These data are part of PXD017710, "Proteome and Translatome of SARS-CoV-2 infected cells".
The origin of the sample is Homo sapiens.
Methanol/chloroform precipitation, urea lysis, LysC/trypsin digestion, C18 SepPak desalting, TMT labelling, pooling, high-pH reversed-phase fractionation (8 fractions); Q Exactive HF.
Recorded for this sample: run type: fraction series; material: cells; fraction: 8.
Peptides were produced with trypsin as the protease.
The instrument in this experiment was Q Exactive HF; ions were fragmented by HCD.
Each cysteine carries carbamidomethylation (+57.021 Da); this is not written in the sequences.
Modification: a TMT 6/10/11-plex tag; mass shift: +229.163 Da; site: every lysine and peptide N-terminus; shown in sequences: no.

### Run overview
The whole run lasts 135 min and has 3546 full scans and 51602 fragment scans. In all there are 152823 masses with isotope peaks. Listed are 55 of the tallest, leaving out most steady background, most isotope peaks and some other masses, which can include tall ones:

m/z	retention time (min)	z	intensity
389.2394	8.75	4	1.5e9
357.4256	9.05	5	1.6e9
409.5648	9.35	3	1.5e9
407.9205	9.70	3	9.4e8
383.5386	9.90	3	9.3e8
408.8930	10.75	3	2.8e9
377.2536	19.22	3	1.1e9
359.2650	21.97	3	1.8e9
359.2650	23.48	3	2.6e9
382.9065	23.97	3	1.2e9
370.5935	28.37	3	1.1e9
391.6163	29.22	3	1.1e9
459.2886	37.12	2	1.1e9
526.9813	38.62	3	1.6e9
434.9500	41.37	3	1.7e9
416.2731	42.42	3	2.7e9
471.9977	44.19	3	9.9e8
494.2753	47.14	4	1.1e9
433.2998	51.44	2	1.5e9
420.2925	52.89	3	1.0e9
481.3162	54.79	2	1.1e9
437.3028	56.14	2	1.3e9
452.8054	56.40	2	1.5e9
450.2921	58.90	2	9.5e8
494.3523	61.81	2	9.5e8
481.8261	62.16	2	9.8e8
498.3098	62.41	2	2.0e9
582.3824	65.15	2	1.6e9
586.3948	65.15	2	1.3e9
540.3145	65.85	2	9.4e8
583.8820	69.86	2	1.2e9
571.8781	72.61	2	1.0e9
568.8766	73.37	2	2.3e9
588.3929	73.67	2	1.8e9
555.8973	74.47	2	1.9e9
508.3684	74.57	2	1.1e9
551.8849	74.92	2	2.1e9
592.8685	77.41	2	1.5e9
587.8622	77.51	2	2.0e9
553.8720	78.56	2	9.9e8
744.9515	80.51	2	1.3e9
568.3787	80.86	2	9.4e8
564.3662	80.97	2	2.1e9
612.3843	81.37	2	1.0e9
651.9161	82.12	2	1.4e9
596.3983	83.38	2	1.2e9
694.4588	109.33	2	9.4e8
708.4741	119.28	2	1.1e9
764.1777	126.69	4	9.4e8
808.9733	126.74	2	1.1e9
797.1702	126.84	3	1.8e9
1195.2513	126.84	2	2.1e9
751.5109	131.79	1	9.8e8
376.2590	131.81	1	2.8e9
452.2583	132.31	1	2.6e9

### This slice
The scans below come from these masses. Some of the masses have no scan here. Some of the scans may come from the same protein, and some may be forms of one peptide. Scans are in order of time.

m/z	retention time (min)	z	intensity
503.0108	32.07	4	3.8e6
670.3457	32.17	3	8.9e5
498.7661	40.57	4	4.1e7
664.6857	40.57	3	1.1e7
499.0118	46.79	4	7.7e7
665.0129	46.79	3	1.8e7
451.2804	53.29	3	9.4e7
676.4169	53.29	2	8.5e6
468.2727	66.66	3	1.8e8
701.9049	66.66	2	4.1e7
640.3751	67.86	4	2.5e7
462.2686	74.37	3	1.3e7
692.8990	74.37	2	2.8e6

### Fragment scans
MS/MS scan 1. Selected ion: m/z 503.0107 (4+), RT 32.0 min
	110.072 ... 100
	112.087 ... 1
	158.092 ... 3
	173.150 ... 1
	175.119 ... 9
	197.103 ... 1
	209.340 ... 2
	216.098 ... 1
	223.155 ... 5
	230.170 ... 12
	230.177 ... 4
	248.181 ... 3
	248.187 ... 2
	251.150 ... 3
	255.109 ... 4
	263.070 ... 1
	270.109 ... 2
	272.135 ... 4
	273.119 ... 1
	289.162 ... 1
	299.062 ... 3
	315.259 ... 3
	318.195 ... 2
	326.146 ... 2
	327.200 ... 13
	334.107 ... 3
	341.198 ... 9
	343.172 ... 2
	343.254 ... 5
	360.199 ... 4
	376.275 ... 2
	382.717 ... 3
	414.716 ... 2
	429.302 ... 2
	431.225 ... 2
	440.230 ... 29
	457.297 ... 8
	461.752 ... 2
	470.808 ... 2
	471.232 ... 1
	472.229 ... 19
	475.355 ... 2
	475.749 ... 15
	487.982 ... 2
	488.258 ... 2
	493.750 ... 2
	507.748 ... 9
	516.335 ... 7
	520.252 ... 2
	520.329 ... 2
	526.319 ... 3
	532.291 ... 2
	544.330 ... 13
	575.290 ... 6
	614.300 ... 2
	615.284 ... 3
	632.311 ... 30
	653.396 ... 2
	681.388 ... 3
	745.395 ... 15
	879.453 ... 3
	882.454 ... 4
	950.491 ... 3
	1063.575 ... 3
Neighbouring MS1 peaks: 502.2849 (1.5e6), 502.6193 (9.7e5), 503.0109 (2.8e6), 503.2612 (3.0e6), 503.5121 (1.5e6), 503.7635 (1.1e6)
What each peak is: y1 (175.119) | y2 (289.162) | y3 (360.199) | y4 (488.258) | y5 (575.290) | y6 (632.311) | y7 (745.395) | y8 (882.454) | b1 (343.254) | b2 (457.297) | b3 (544.330) | b4 (681.388) | b4(2+) (341.198) | b5(2+) (414.716) | b6(2+) (472.229) | b7(2+) (507.748) | y1-NH3 (158.092) | y2-NH3 (272.135) | y3-NH3 (343.172) | y4-NH3 (471.232) | y6-H2O (614.300) | y6-NH3 (615.284) | b3-H2O (526.319) | b6-CH4SO (879.453) | b7-CH4SO (950.491) | b8-CH4SO (1063.575) | a1 (315.259) | a2 (429.302) | a3 (516.335) | a4 (653.396) | internal SQ (216.098) | internal LH-CO (223.155) | internal LH (251.150) | internal GSQ-H2O (255.109) | internal M(+15.99)N(+0.98) (263.070) | internal GSQ (273.119) | internal M(+15.99)N(+0.98)A (334.107) | immonium H (110.072) | immonium R-NH3 (112.087) | whole tag (230.170)
Call: LNSHM(+15.99)N(+0.98)ALHLGSQANR
Confidence: firm
Next best: none in contention
Source protein: Glucose-6-phosphate 1-dehydrogenase (G6PD, P11413)

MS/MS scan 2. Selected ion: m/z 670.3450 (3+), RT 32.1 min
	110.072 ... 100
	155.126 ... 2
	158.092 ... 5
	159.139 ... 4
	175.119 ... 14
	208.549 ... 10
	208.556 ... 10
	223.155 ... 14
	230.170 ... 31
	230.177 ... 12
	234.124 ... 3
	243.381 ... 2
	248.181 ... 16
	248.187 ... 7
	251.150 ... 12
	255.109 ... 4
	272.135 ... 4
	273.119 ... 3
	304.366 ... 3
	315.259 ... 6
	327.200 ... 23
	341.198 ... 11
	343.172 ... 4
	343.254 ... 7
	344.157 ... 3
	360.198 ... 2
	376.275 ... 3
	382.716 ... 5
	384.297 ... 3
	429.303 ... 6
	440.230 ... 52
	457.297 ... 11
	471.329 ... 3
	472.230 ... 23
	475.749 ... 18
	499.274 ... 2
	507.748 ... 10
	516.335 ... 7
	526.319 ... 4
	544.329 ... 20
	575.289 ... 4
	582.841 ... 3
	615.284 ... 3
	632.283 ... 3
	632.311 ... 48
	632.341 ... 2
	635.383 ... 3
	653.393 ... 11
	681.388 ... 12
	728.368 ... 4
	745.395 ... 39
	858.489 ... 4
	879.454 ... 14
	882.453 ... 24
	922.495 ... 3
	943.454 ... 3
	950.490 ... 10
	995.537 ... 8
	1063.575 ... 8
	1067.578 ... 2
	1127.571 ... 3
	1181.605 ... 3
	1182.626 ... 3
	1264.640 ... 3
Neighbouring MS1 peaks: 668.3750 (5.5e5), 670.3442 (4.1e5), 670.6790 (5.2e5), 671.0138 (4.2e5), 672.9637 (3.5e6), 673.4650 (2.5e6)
The same neutral mass as scan 1, at another charge and at about the same time. The peaks in common include that scan's b6(2+), b7(2+), y1, y3, y5, y6, y7 and y8.
What each peak is: y1 (175.119) | y3 (360.198) | y5 (575.289) | y6 (632.311) | y7 (745.395) | y8 (882.453) | y9 (995.537) | y11 (1181.605) | b1 (343.254) | b2 (457.297) | b3 (544.329) | b4 (681.388) | b4(2+) (341.198) | b6 (943.454) | b6(2+) (472.230) | b7(2+) (507.748) | b8 (1127.571) | b9 (1264.640) | y1-NH3 (158.092) | y2-NH3 (272.135) | y3-NH3 (343.172) | y6-NH3 (615.284) | y7-NH3 (728.368) | b3-H2O (526.319) | b6-CH4SO (879.454) | b7-CH4SO (950.490) | b8-CH4SO (1063.575) | a1 (315.259) | a2 (429.303) | a3 (516.335) | a4 (653.393) | internal LH-CO (223.155) | internal LH (251.150) | internal GSQ-H2O (255.109) | internal GSQ (273.119) | internal GSQA (344.157) | immonium H (110.072) | whole tag (230.170)
Call: LNSHM(+15.99)N(+0.98)ALHLGSQANR
Confidence: firm
Next best: none in contention
Source protein: Glucose-6-phosphate 1-dehydrogenase (G6PD, P11413)

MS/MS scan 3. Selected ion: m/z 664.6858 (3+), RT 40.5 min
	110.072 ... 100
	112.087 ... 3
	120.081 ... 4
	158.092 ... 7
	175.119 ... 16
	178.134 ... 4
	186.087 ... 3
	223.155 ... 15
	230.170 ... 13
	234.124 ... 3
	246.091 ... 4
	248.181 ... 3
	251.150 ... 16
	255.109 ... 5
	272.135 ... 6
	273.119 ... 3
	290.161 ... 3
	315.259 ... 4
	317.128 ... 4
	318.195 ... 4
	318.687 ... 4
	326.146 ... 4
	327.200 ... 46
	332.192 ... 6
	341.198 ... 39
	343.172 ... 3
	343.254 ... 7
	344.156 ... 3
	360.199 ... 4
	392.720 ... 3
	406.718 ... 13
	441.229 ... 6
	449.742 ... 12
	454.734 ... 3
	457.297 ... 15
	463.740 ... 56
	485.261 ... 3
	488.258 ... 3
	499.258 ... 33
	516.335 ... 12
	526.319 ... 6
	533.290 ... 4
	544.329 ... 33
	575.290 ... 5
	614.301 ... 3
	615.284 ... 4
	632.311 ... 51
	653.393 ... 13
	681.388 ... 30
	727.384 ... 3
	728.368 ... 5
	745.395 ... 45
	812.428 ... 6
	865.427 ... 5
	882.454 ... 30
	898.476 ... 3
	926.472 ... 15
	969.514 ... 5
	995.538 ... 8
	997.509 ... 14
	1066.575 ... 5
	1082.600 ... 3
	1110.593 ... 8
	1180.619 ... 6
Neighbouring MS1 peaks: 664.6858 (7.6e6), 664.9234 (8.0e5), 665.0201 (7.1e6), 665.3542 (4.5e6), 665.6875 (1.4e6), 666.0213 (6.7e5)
Relative to scan 2, this peptide measures about 16.98 Da lighter. Recurring here: scan 2's b4(2+), y1, y3, y5, y6, y7, y8 and y9. Shifted by that mass, divided by the ion's charge: that scan's b6 to 926.472, b6(2+) to 463.740, b7(2+) to 499.258, b8 to 1110.593.
What each peak is: y1 (175.119) | y3 (360.199) | y4 (488.258) | y5 (575.290) | y6 (632.311) | y7 (745.395) | y8 (882.454) | y9 (995.538) | y10 (1066.575) | y11 (1180.619) | b1 (343.254) | b2 (457.297) | b3 (544.329) | b4 (681.388) | b4(2+) (341.198) | b5 (812.428) | b5(2+) (406.718) | b6 (926.472) | b6(2+) (463.740) | b7 (997.509) | b7(2+) (499.258) | b8 (1110.593) | y1-NH3 (158.092) | y2-NH3 (272.135) | y3-NH3 (343.172) | y6-H2O (614.301) | y6-NH3 (615.284) | y7-H2O (727.384) | y7-NH3 (728.368) | y8-NH3 (865.427) | b3-H2O (526.319) | b4-H2O(2+) (332.192) | b6-H2O(2+) (454.734) | a1 (315.259) | a3 (516.335) | a4 (653.393) | a6 (898.476) | a7 (969.514) | a8 (1082.600) | internal NA (186.087) | internal LH-CO (223.155) | internal MN (246.091) | internal LH (251.150) | internal GSQ-H2O (255.109) | internal GSQ (273.119) | internal MNA (317.128) | internal GSQA (344.156) | immonium H (110.072) | immonium R-NH3 (112.087) | whole tag (230.170)
Call: LNSHMNALHLGSQANR
Confidence: firm
Next best: none in contention
Source protein: Glucose-6-phosphate 1-dehydrogenase (G6PD, P11413)

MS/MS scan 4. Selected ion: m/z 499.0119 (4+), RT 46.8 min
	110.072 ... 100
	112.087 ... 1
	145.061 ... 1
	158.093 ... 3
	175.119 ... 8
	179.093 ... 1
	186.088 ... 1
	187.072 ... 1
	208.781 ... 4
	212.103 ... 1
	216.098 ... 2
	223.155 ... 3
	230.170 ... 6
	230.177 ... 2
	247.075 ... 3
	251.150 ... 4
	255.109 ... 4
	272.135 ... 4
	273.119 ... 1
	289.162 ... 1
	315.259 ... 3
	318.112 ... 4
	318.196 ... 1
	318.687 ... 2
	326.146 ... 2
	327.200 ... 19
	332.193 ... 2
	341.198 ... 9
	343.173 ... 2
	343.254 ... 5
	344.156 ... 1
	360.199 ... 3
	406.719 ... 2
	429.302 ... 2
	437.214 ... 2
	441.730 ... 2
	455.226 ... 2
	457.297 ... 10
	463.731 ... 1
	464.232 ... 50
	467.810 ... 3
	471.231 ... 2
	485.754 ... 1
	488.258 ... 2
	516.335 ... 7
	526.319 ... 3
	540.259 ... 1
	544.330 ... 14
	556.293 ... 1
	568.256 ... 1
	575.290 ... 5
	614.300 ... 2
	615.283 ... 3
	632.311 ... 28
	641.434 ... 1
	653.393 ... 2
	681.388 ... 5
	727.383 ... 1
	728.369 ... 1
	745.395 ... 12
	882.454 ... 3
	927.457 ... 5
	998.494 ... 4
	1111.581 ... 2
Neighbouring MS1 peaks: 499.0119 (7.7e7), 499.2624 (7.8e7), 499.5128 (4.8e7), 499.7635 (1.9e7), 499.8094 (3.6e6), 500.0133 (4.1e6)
Compared with scan 3, the neutral mass is about 0.98 Da heavier. Shared peaks include that scan's b5(2+), y1, y3, y4, y5, y6, y7 and y8. Shifted by that mass, divided by the ion's charge: that scan's b6 to 927.457, b6(2+) to 464.232, b7 to 998.494, b8 to 1111.581.
What each peak is: y1 (175.119) | y2 (289.162) | y3 (360.199) | y4 (488.258) | y5 (575.290) | y6 (632.311) | y7 (745.395) | y8 (882.454) | y8(2+) (441.730) | b1 (343.254) | b2 (457.297) | b3 (544.330) | b4 (681.388) | b4(2+) (341.198) | b5(2+) (406.719) | b6 (927.457) | b6(2+) (464.232) | b7 (998.494) | b8 (1111.581) | b8(2+) (556.293) | y1-NH3 (158.093) | y2-NH3 (272.135) | y3-NH3 (343.173) | y4-NH3 (471.231) | y6-H2O (614.300) | y6-NH3 (615.283) | y7-H2O (727.383) | y7-NH3 (728.369) | b3-H2O (526.319) | b4-H2O(2+) (332.193) | b6-H2O(2+) (455.226) | a1 (315.259) | a2 (429.302) | a3 (516.335) | a4 (653.393) | internal GS (145.061) | internal AN (186.088) | internal N(+0.98)A (187.072) | internal SQ (216.098) | internal LH-CO (223.155) | internal MN(+0.98) (247.075) | internal LH (251.150) | internal GSQ-H2O (255.109) | internal GSQ (273.119) | internal MN(+0.98)A (318.112) | internal GSQA (344.156) | internal N(+0.98)ALH (437.214) | immonium H (110.072) | immonium R-NH3 (112.087) | whole tag (230.170)
Call: LNSHMN(+0.98)ALHLGSQANR
Confidence: firm
Next best: none in contention
Source protein: Glucose-6-phosphate 1-dehydrogenase (G6PD, P11413)

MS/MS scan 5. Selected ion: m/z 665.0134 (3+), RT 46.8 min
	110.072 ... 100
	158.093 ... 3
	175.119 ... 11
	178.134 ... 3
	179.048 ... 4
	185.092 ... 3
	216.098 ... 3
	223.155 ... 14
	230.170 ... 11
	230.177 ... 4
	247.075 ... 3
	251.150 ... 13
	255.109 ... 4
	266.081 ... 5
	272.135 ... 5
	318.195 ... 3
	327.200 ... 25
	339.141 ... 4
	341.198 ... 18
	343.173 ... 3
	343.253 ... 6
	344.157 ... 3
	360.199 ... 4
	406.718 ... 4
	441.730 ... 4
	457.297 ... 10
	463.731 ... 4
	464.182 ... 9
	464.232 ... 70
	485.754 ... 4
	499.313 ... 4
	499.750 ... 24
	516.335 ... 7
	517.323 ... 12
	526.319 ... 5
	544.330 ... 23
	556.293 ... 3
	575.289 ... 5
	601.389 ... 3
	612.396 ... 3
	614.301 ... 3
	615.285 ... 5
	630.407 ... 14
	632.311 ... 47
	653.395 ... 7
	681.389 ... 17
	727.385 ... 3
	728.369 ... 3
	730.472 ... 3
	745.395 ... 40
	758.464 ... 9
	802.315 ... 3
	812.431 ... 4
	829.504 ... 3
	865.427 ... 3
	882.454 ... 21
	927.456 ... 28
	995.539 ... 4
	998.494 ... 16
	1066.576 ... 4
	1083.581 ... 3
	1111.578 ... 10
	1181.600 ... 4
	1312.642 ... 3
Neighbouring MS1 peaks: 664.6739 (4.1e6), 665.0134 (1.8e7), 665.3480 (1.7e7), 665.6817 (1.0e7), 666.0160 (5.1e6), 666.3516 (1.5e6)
The same neutral mass as scan 4, at another charge and at about the same time. The peaks in common include scan 4's b8(2+), y1, y3, y5, y6, y7, y8 and y8(2+).
What each peak is: y1 (175.119) | y3 (360.199) | y5 (575.289) | y6 (632.311) | y7 (745.395) | y8 (882.454) | y8(2+) (441.730) | y9 (995.539) | y10 (1066.576) | y11 (1181.600) | y12 (1312.642) | b1 (343.253) | b2 (457.297) | b3 (544.330) | b4 (681.389) | b4(2+) (341.198) | b5 (812.431) | b5(2+) (406.718) | b6 (927.456) | b6(2+) (464.232) | b7 (998.494) | b7(2+) (499.750) | b8 (1111.578) | b8(2+) (556.293) | y1-NH3 (158.093) | y2-NH3 (272.135) | y3-NH3 (343.173) | y6-H2O (614.301) | y6-NH3 (615.285) | y7-H2O (727.385) | y7-NH3 (728.369) | y8-NH3 (865.427) | b3-H2O (526.319) | a3 (516.335) | a4 (653.395) | a8 (1083.581) | internal SQ (216.098) | internal LH-CO (223.155) | internal MN(+0.98) (247.075) | internal LH (251.150) | internal NSH (339.141) | internal GSQA (344.157) | immonium H (110.072) | whole tag (230.170)
Call: LNSHMN(+0.98)ALHLGSQANR
Confidence: firm
Next best: none in contention
Source protein: Glucose-6-phosphate 1-dehydrogenase (G6PD, P11413)

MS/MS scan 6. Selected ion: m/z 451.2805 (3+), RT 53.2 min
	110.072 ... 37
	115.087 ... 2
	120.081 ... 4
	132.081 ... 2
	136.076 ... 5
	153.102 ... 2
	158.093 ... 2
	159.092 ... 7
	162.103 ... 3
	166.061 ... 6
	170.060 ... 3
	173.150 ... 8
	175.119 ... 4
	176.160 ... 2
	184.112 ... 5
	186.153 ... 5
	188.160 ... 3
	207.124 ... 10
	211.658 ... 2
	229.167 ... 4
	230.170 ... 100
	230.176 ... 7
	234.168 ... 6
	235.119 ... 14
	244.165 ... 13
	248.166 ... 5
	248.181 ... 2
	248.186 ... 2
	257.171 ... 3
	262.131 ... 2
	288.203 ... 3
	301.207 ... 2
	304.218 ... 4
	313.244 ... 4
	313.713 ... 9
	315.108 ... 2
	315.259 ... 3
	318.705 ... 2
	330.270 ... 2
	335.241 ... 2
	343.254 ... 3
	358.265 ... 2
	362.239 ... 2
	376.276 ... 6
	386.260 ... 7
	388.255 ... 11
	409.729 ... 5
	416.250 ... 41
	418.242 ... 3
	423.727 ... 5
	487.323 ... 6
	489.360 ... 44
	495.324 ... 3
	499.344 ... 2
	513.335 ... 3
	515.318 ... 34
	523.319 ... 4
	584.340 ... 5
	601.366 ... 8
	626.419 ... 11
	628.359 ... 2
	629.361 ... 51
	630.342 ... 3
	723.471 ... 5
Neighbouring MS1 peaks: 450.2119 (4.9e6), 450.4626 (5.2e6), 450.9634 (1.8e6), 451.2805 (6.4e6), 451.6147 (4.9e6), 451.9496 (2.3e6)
What each peak is: y2 (489.360) | y3 (626.419) | y3(2+) (313.713) | y4 (723.471) | y4(2+) (362.239) | b1 (416.250) | b2 (515.318) | b3 (629.361) | b5-NH3(2+) (423.727) | a1 (388.255) | a2 (487.323) | a3 (601.366) | internal PH-CO (207.124) | internal PH (235.119) | internal HK (495.324) | immonium H (110.072) | immonium W (159.092) | whole tag (230.170)
Call: WVNPHKL
Confidence: good
Next best: none in contention
Source protein: Glucose-6-phosphate 1-dehydrogenase (G6PD, P11413)

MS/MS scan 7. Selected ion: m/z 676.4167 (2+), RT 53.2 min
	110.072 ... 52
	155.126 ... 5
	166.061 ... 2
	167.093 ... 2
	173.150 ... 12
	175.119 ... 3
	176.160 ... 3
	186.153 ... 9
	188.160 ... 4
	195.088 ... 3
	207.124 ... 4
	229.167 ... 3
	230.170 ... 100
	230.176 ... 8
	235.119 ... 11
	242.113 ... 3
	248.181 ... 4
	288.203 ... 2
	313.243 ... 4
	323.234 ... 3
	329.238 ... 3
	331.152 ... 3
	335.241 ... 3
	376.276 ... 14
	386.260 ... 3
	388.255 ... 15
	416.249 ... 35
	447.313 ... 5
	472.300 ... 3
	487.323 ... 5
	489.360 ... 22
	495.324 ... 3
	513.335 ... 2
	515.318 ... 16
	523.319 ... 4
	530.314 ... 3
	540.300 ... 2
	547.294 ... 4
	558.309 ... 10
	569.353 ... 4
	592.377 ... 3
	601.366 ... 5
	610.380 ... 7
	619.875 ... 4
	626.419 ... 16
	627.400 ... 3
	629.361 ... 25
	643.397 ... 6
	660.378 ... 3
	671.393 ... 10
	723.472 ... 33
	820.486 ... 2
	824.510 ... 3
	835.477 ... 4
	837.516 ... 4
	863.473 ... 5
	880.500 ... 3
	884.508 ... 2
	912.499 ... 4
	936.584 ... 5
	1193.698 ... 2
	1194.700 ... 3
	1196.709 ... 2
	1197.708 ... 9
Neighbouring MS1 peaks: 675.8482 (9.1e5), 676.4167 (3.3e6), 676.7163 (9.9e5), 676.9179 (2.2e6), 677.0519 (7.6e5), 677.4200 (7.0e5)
The same neutral mass as scan 6, in a different charge state and at about the same time. The peaks in common include that scan's b1, b2, b3, y2, y3 and y4.
What each peak is: y2 (489.360) | y3 (626.419) | y4 (723.472) | y5 (837.516) | y6 (936.584) | b1 (416.249) | b2 (515.318) | b3 (629.361) | b5 (863.473) | y5-NH3 (820.486) | a1 (388.255) | a2 (487.323) | a3 (601.366) | a5 (835.477) | internal PH-CO (207.124) | internal PH (235.119) | internal HK (495.324) | internal PHK (592.377) | immonium H (110.072) | whole tag (230.170)
Call: WVNPHKL
Confidence: good
Next best: none in contention
Source protein: Glucose-6-phosphate 1-dehydrogenase (G6PD, P11413)

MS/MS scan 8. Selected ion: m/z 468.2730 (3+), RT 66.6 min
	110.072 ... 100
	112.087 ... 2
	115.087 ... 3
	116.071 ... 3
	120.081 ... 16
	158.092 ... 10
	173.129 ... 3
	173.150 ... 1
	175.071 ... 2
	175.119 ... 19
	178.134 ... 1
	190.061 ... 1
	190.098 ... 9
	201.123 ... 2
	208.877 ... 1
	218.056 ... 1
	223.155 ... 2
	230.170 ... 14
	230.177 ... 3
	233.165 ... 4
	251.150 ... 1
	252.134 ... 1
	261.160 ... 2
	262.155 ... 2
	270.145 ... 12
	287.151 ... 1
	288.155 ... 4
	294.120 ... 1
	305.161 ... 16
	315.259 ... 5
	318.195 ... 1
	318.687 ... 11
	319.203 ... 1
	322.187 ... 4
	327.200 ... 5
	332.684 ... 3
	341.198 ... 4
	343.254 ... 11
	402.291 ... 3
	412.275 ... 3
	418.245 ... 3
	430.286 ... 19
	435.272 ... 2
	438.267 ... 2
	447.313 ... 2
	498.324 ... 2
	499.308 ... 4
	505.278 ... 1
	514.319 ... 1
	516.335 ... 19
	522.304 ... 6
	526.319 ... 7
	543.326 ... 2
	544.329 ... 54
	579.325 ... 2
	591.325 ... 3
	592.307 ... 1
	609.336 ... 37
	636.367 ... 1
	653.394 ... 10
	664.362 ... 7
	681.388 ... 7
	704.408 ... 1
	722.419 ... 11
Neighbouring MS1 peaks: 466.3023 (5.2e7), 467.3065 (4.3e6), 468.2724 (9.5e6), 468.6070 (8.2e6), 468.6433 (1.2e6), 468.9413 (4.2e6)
What each peak is: y1 (175.119) | y2 (322.187) | y3 (435.272) | y4 (522.304) | y5 (609.336) | y6 (722.419) | b1 (343.254) | b2 (430.286) | b3 (544.329) | b4 (681.388) | b4(2+) (341.198) | y1-NH3 (158.092) | y2-NH3 (305.161) | y3-NH3 (418.245) | y4-NH3 (505.278) | y5-H2O (591.325) | y5-NH3 (592.307) | y6-H2O (704.408) | b2-H2O (412.275) | b3-H2O (526.319) | b4-NH3 (664.362) | b4-NH3(2+) (332.684) | a1 (315.259) | a2 (402.291) | a3 (516.335) | a4 (653.394) | internal IS-CO (173.129) | internal SS (175.071) | internal IS (201.123) | internal HI-CO (223.155) | internal LF-CO (233.165) | internal HI (251.150) | internal LF (261.160) | internal ISS-H2O (270.145) | internal ISS (288.155) | immonium H (110.072) | immonium R-NH3 (112.087) | immonium F (120.081) | whole tag (230.170)
Call: LSNHISSLFR
Confidence: firm
Next best: none in contention
Source protein: Glucose-6-phosphate 1-dehydrogenase (G6PD, P11413)

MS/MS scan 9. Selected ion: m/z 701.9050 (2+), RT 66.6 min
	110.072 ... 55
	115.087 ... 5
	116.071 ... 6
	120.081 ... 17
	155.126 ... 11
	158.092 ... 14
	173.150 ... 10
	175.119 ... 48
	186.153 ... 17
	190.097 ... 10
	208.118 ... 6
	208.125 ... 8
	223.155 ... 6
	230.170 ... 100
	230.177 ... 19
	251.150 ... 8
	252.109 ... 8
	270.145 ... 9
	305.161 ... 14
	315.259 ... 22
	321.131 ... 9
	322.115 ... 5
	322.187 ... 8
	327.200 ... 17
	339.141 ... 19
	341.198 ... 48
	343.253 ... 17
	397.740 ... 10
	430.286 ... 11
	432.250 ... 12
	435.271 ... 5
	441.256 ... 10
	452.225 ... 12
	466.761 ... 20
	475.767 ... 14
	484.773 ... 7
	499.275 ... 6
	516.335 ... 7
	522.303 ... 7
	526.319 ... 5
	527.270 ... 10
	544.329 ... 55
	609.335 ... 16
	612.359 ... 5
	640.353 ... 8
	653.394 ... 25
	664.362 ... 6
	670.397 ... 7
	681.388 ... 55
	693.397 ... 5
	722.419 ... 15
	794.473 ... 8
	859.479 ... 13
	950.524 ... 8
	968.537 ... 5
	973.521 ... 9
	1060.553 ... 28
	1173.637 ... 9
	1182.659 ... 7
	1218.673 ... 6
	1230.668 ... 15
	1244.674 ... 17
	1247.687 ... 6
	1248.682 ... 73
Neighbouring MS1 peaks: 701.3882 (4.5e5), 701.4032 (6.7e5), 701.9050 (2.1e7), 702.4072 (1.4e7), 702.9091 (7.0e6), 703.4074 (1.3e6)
The same neutral mass as scan 8, at another charge and at about the same time. The peaks in common include scan 8's b3, b4, y1, y2, y3, y4, y5 and y6.
What each peak is: y1 (175.119) | y2 (322.187) | y3 (435.271) | y4 (522.303) | y5 (609.335) | y6 (722.419) | y7 (859.479) | y8 (973.521) | y9 (1060.553) | b1 (343.253) | b2 (430.286) | b3 (544.329) | b4 (681.388) | b5 (794.473) | b5(2+) (397.740) | b6(2+) (441.256) | b7 (968.537) | b7(2+) (484.773) | y1-NH3 (158.092) | y2-NH3 (305.161) | b3-H2O (526.319) | b4-NH3 (664.362) | b6-H2O(2+) (432.250) | b7-H2O (950.524) | b7-H2O(2+) (475.767) | a1 (315.259) | a3 (516.335) | a4 (653.394) | p-NH3(2+) (693.397) | internal HI-CO (223.155) | internal HI (251.150) | internal NH (252.109) | internal SNH-H2O (321.131) | internal SNH (339.141) | internal SNHI (452.225) | immonium H (110.072) | immonium F (120.081) | whole tag (230.170)
Call: LSNHISSLFR
Confidence: firm
Next best: none in contention
Source protein: Glucose-6-phosphate 1-dehydrogenase (G6PD, P11413)

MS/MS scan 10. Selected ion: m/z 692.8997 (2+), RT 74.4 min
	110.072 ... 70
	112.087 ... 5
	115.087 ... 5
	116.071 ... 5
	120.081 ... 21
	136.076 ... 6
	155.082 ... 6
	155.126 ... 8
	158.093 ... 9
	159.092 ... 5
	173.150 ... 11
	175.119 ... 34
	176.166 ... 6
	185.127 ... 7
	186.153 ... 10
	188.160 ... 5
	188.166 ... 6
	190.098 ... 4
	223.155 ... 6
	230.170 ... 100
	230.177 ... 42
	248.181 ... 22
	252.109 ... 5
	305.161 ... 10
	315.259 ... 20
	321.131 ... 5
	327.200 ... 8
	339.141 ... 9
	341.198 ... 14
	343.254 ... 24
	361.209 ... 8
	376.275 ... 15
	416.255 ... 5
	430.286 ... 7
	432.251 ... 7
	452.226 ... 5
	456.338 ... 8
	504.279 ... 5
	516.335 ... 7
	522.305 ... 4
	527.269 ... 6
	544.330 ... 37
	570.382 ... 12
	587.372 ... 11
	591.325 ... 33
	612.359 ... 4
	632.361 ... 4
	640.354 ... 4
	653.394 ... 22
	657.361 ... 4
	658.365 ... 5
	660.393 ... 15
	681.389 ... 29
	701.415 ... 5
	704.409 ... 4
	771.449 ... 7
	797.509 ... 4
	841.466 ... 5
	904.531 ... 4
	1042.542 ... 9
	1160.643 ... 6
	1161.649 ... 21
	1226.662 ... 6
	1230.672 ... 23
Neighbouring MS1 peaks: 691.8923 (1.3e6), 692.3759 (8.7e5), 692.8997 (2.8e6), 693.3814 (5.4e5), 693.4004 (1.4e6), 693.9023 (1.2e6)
Against scan 9, the neutral mass is about 18.01 Da lighter. The peaks in common include that scan's b1, b2, b3, b4, y1 and y4. Moved by the same mass, divided by the ion's charge: that scan's b6(2+) to 432.251, y5 to 591.325, y6 to 704.409, y7 to 841.466, y9 to 1042.542.
What each peak is: y1 (175.119) | y4 (522.305) | y5 (591.325) | y6 (704.409) | y7 (841.466) | y9 (1042.542) | b1 (343.254) | b2 (430.286) | b3 (544.330) | b4 (681.389) | b6(2+) (432.251) | y1-NH3 (158.093) | y2-NH3 (305.161) | a1 (315.259) | a3 (516.335) | a4 (653.394) | internal SNH-H2O (321.131) | internal SNH (339.141) | internal SNHI (452.226) | immonium H (110.072) | immonium R-NH3 (112.087) | immonium F (120.081) | whole tag (230.170)
Call: LSNHIS(-18.01)SLFR
Confidence: good
Next best: none in contention
Source protein: Glucose-6-phosphate 1-dehydrogenase (G6PD, P11413)

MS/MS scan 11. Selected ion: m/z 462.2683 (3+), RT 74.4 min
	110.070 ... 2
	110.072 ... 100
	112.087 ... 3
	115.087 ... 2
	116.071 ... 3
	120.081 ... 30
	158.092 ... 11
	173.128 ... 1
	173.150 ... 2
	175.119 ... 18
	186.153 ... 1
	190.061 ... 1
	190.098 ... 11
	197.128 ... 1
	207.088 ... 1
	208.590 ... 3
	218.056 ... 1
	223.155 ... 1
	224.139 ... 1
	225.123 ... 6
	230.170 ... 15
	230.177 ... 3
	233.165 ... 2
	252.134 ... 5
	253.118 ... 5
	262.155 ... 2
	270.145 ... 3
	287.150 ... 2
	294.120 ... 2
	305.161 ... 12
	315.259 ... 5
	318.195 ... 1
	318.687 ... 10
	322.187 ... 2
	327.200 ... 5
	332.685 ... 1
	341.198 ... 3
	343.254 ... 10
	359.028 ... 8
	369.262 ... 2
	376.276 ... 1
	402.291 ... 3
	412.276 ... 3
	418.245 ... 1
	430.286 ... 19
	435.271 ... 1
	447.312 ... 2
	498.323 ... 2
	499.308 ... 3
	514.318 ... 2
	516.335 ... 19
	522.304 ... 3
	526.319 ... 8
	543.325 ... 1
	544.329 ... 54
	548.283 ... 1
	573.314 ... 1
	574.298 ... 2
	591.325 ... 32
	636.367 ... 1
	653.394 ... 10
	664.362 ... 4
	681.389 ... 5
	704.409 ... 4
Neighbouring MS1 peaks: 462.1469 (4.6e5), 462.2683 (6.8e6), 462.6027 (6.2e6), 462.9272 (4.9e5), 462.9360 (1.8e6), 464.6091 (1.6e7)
The same neutral mass as scan 10, at another charge and at about the same time. Shared peaks include that scan's b1, b2, b3, b4, y1, y4, y5 and y6.
What each peak is: y1 (175.119) | y2 (322.187) | y3 (435.271) | y4 (522.304) | y5 (591.325) | y6 (704.409) | b1 (343.254) | b2 (430.286) | b3 (544.329) | b4 (681.389) | b4(2+) (341.198) | y1-NH3 (158.092) | y2-NH3 (305.161) | y3-NH3 (418.245) | y5-H2O (573.314) | y5-NH3 (574.298) | b2-H2O (412.276) | b3-H2O (526.319) | b4-NH3 (664.362) | b4-NH3(2+) (332.685) | a1 (315.259) | a2 (402.291) | a3 (516.335) | a4 (653.394) | internal IS(-18.01)S-H2O (252.134) | internal IS(-18.01)S (270.145) | immonium H (110.072) | immonium R-NH3 (112.087) | immonium F (120.081) | whole tag (230.170)
Call: LSNHIS(-18.01)SLFR
Confidence: good
Next best: none in contention
Source protein: Glucose-6-phosphate 1-dehydrogenase (G6PD, P11413)

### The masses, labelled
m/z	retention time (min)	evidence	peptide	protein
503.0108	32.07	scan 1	LNSHM(+15.99)N(+0.98)ALHLGSQANR	G6PD
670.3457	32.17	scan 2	LNSHM(+15.99)N(+0.98)ALHLGSQANR	G6PD
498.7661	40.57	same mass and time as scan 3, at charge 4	LNSHMNALHLGSQANR	G6PD
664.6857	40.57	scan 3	LNSHMNALHLGSQANR	G6PD
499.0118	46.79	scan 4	LNSHMN(+0.98)ALHLGSQANR	G6PD
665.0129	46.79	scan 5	LNSHMN(+0.98)ALHLGSQANR	G6PD
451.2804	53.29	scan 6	WVNPHKL	G6PD
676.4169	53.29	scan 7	WVNPHKL	G6PD
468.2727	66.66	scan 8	LSNHISSLFR	G6PD
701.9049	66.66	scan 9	LSNHISSLFR	G6PD
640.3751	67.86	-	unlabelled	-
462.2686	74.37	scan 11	LSNHIS(-18.01)SLFR	G6PD
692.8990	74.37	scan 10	LSNHIS(-18.01)SLFR	G6PD

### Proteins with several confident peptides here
- Scans 1, 2, 3, 4, 5, 6, 7, 8, 9, 10 and 11: 3 peptides of Glucose-6-phosphate 1-dehydrogenase (G6PD, P11413). These scans cover residues 121-136, 183-192 and 509-515 of its 515 residues.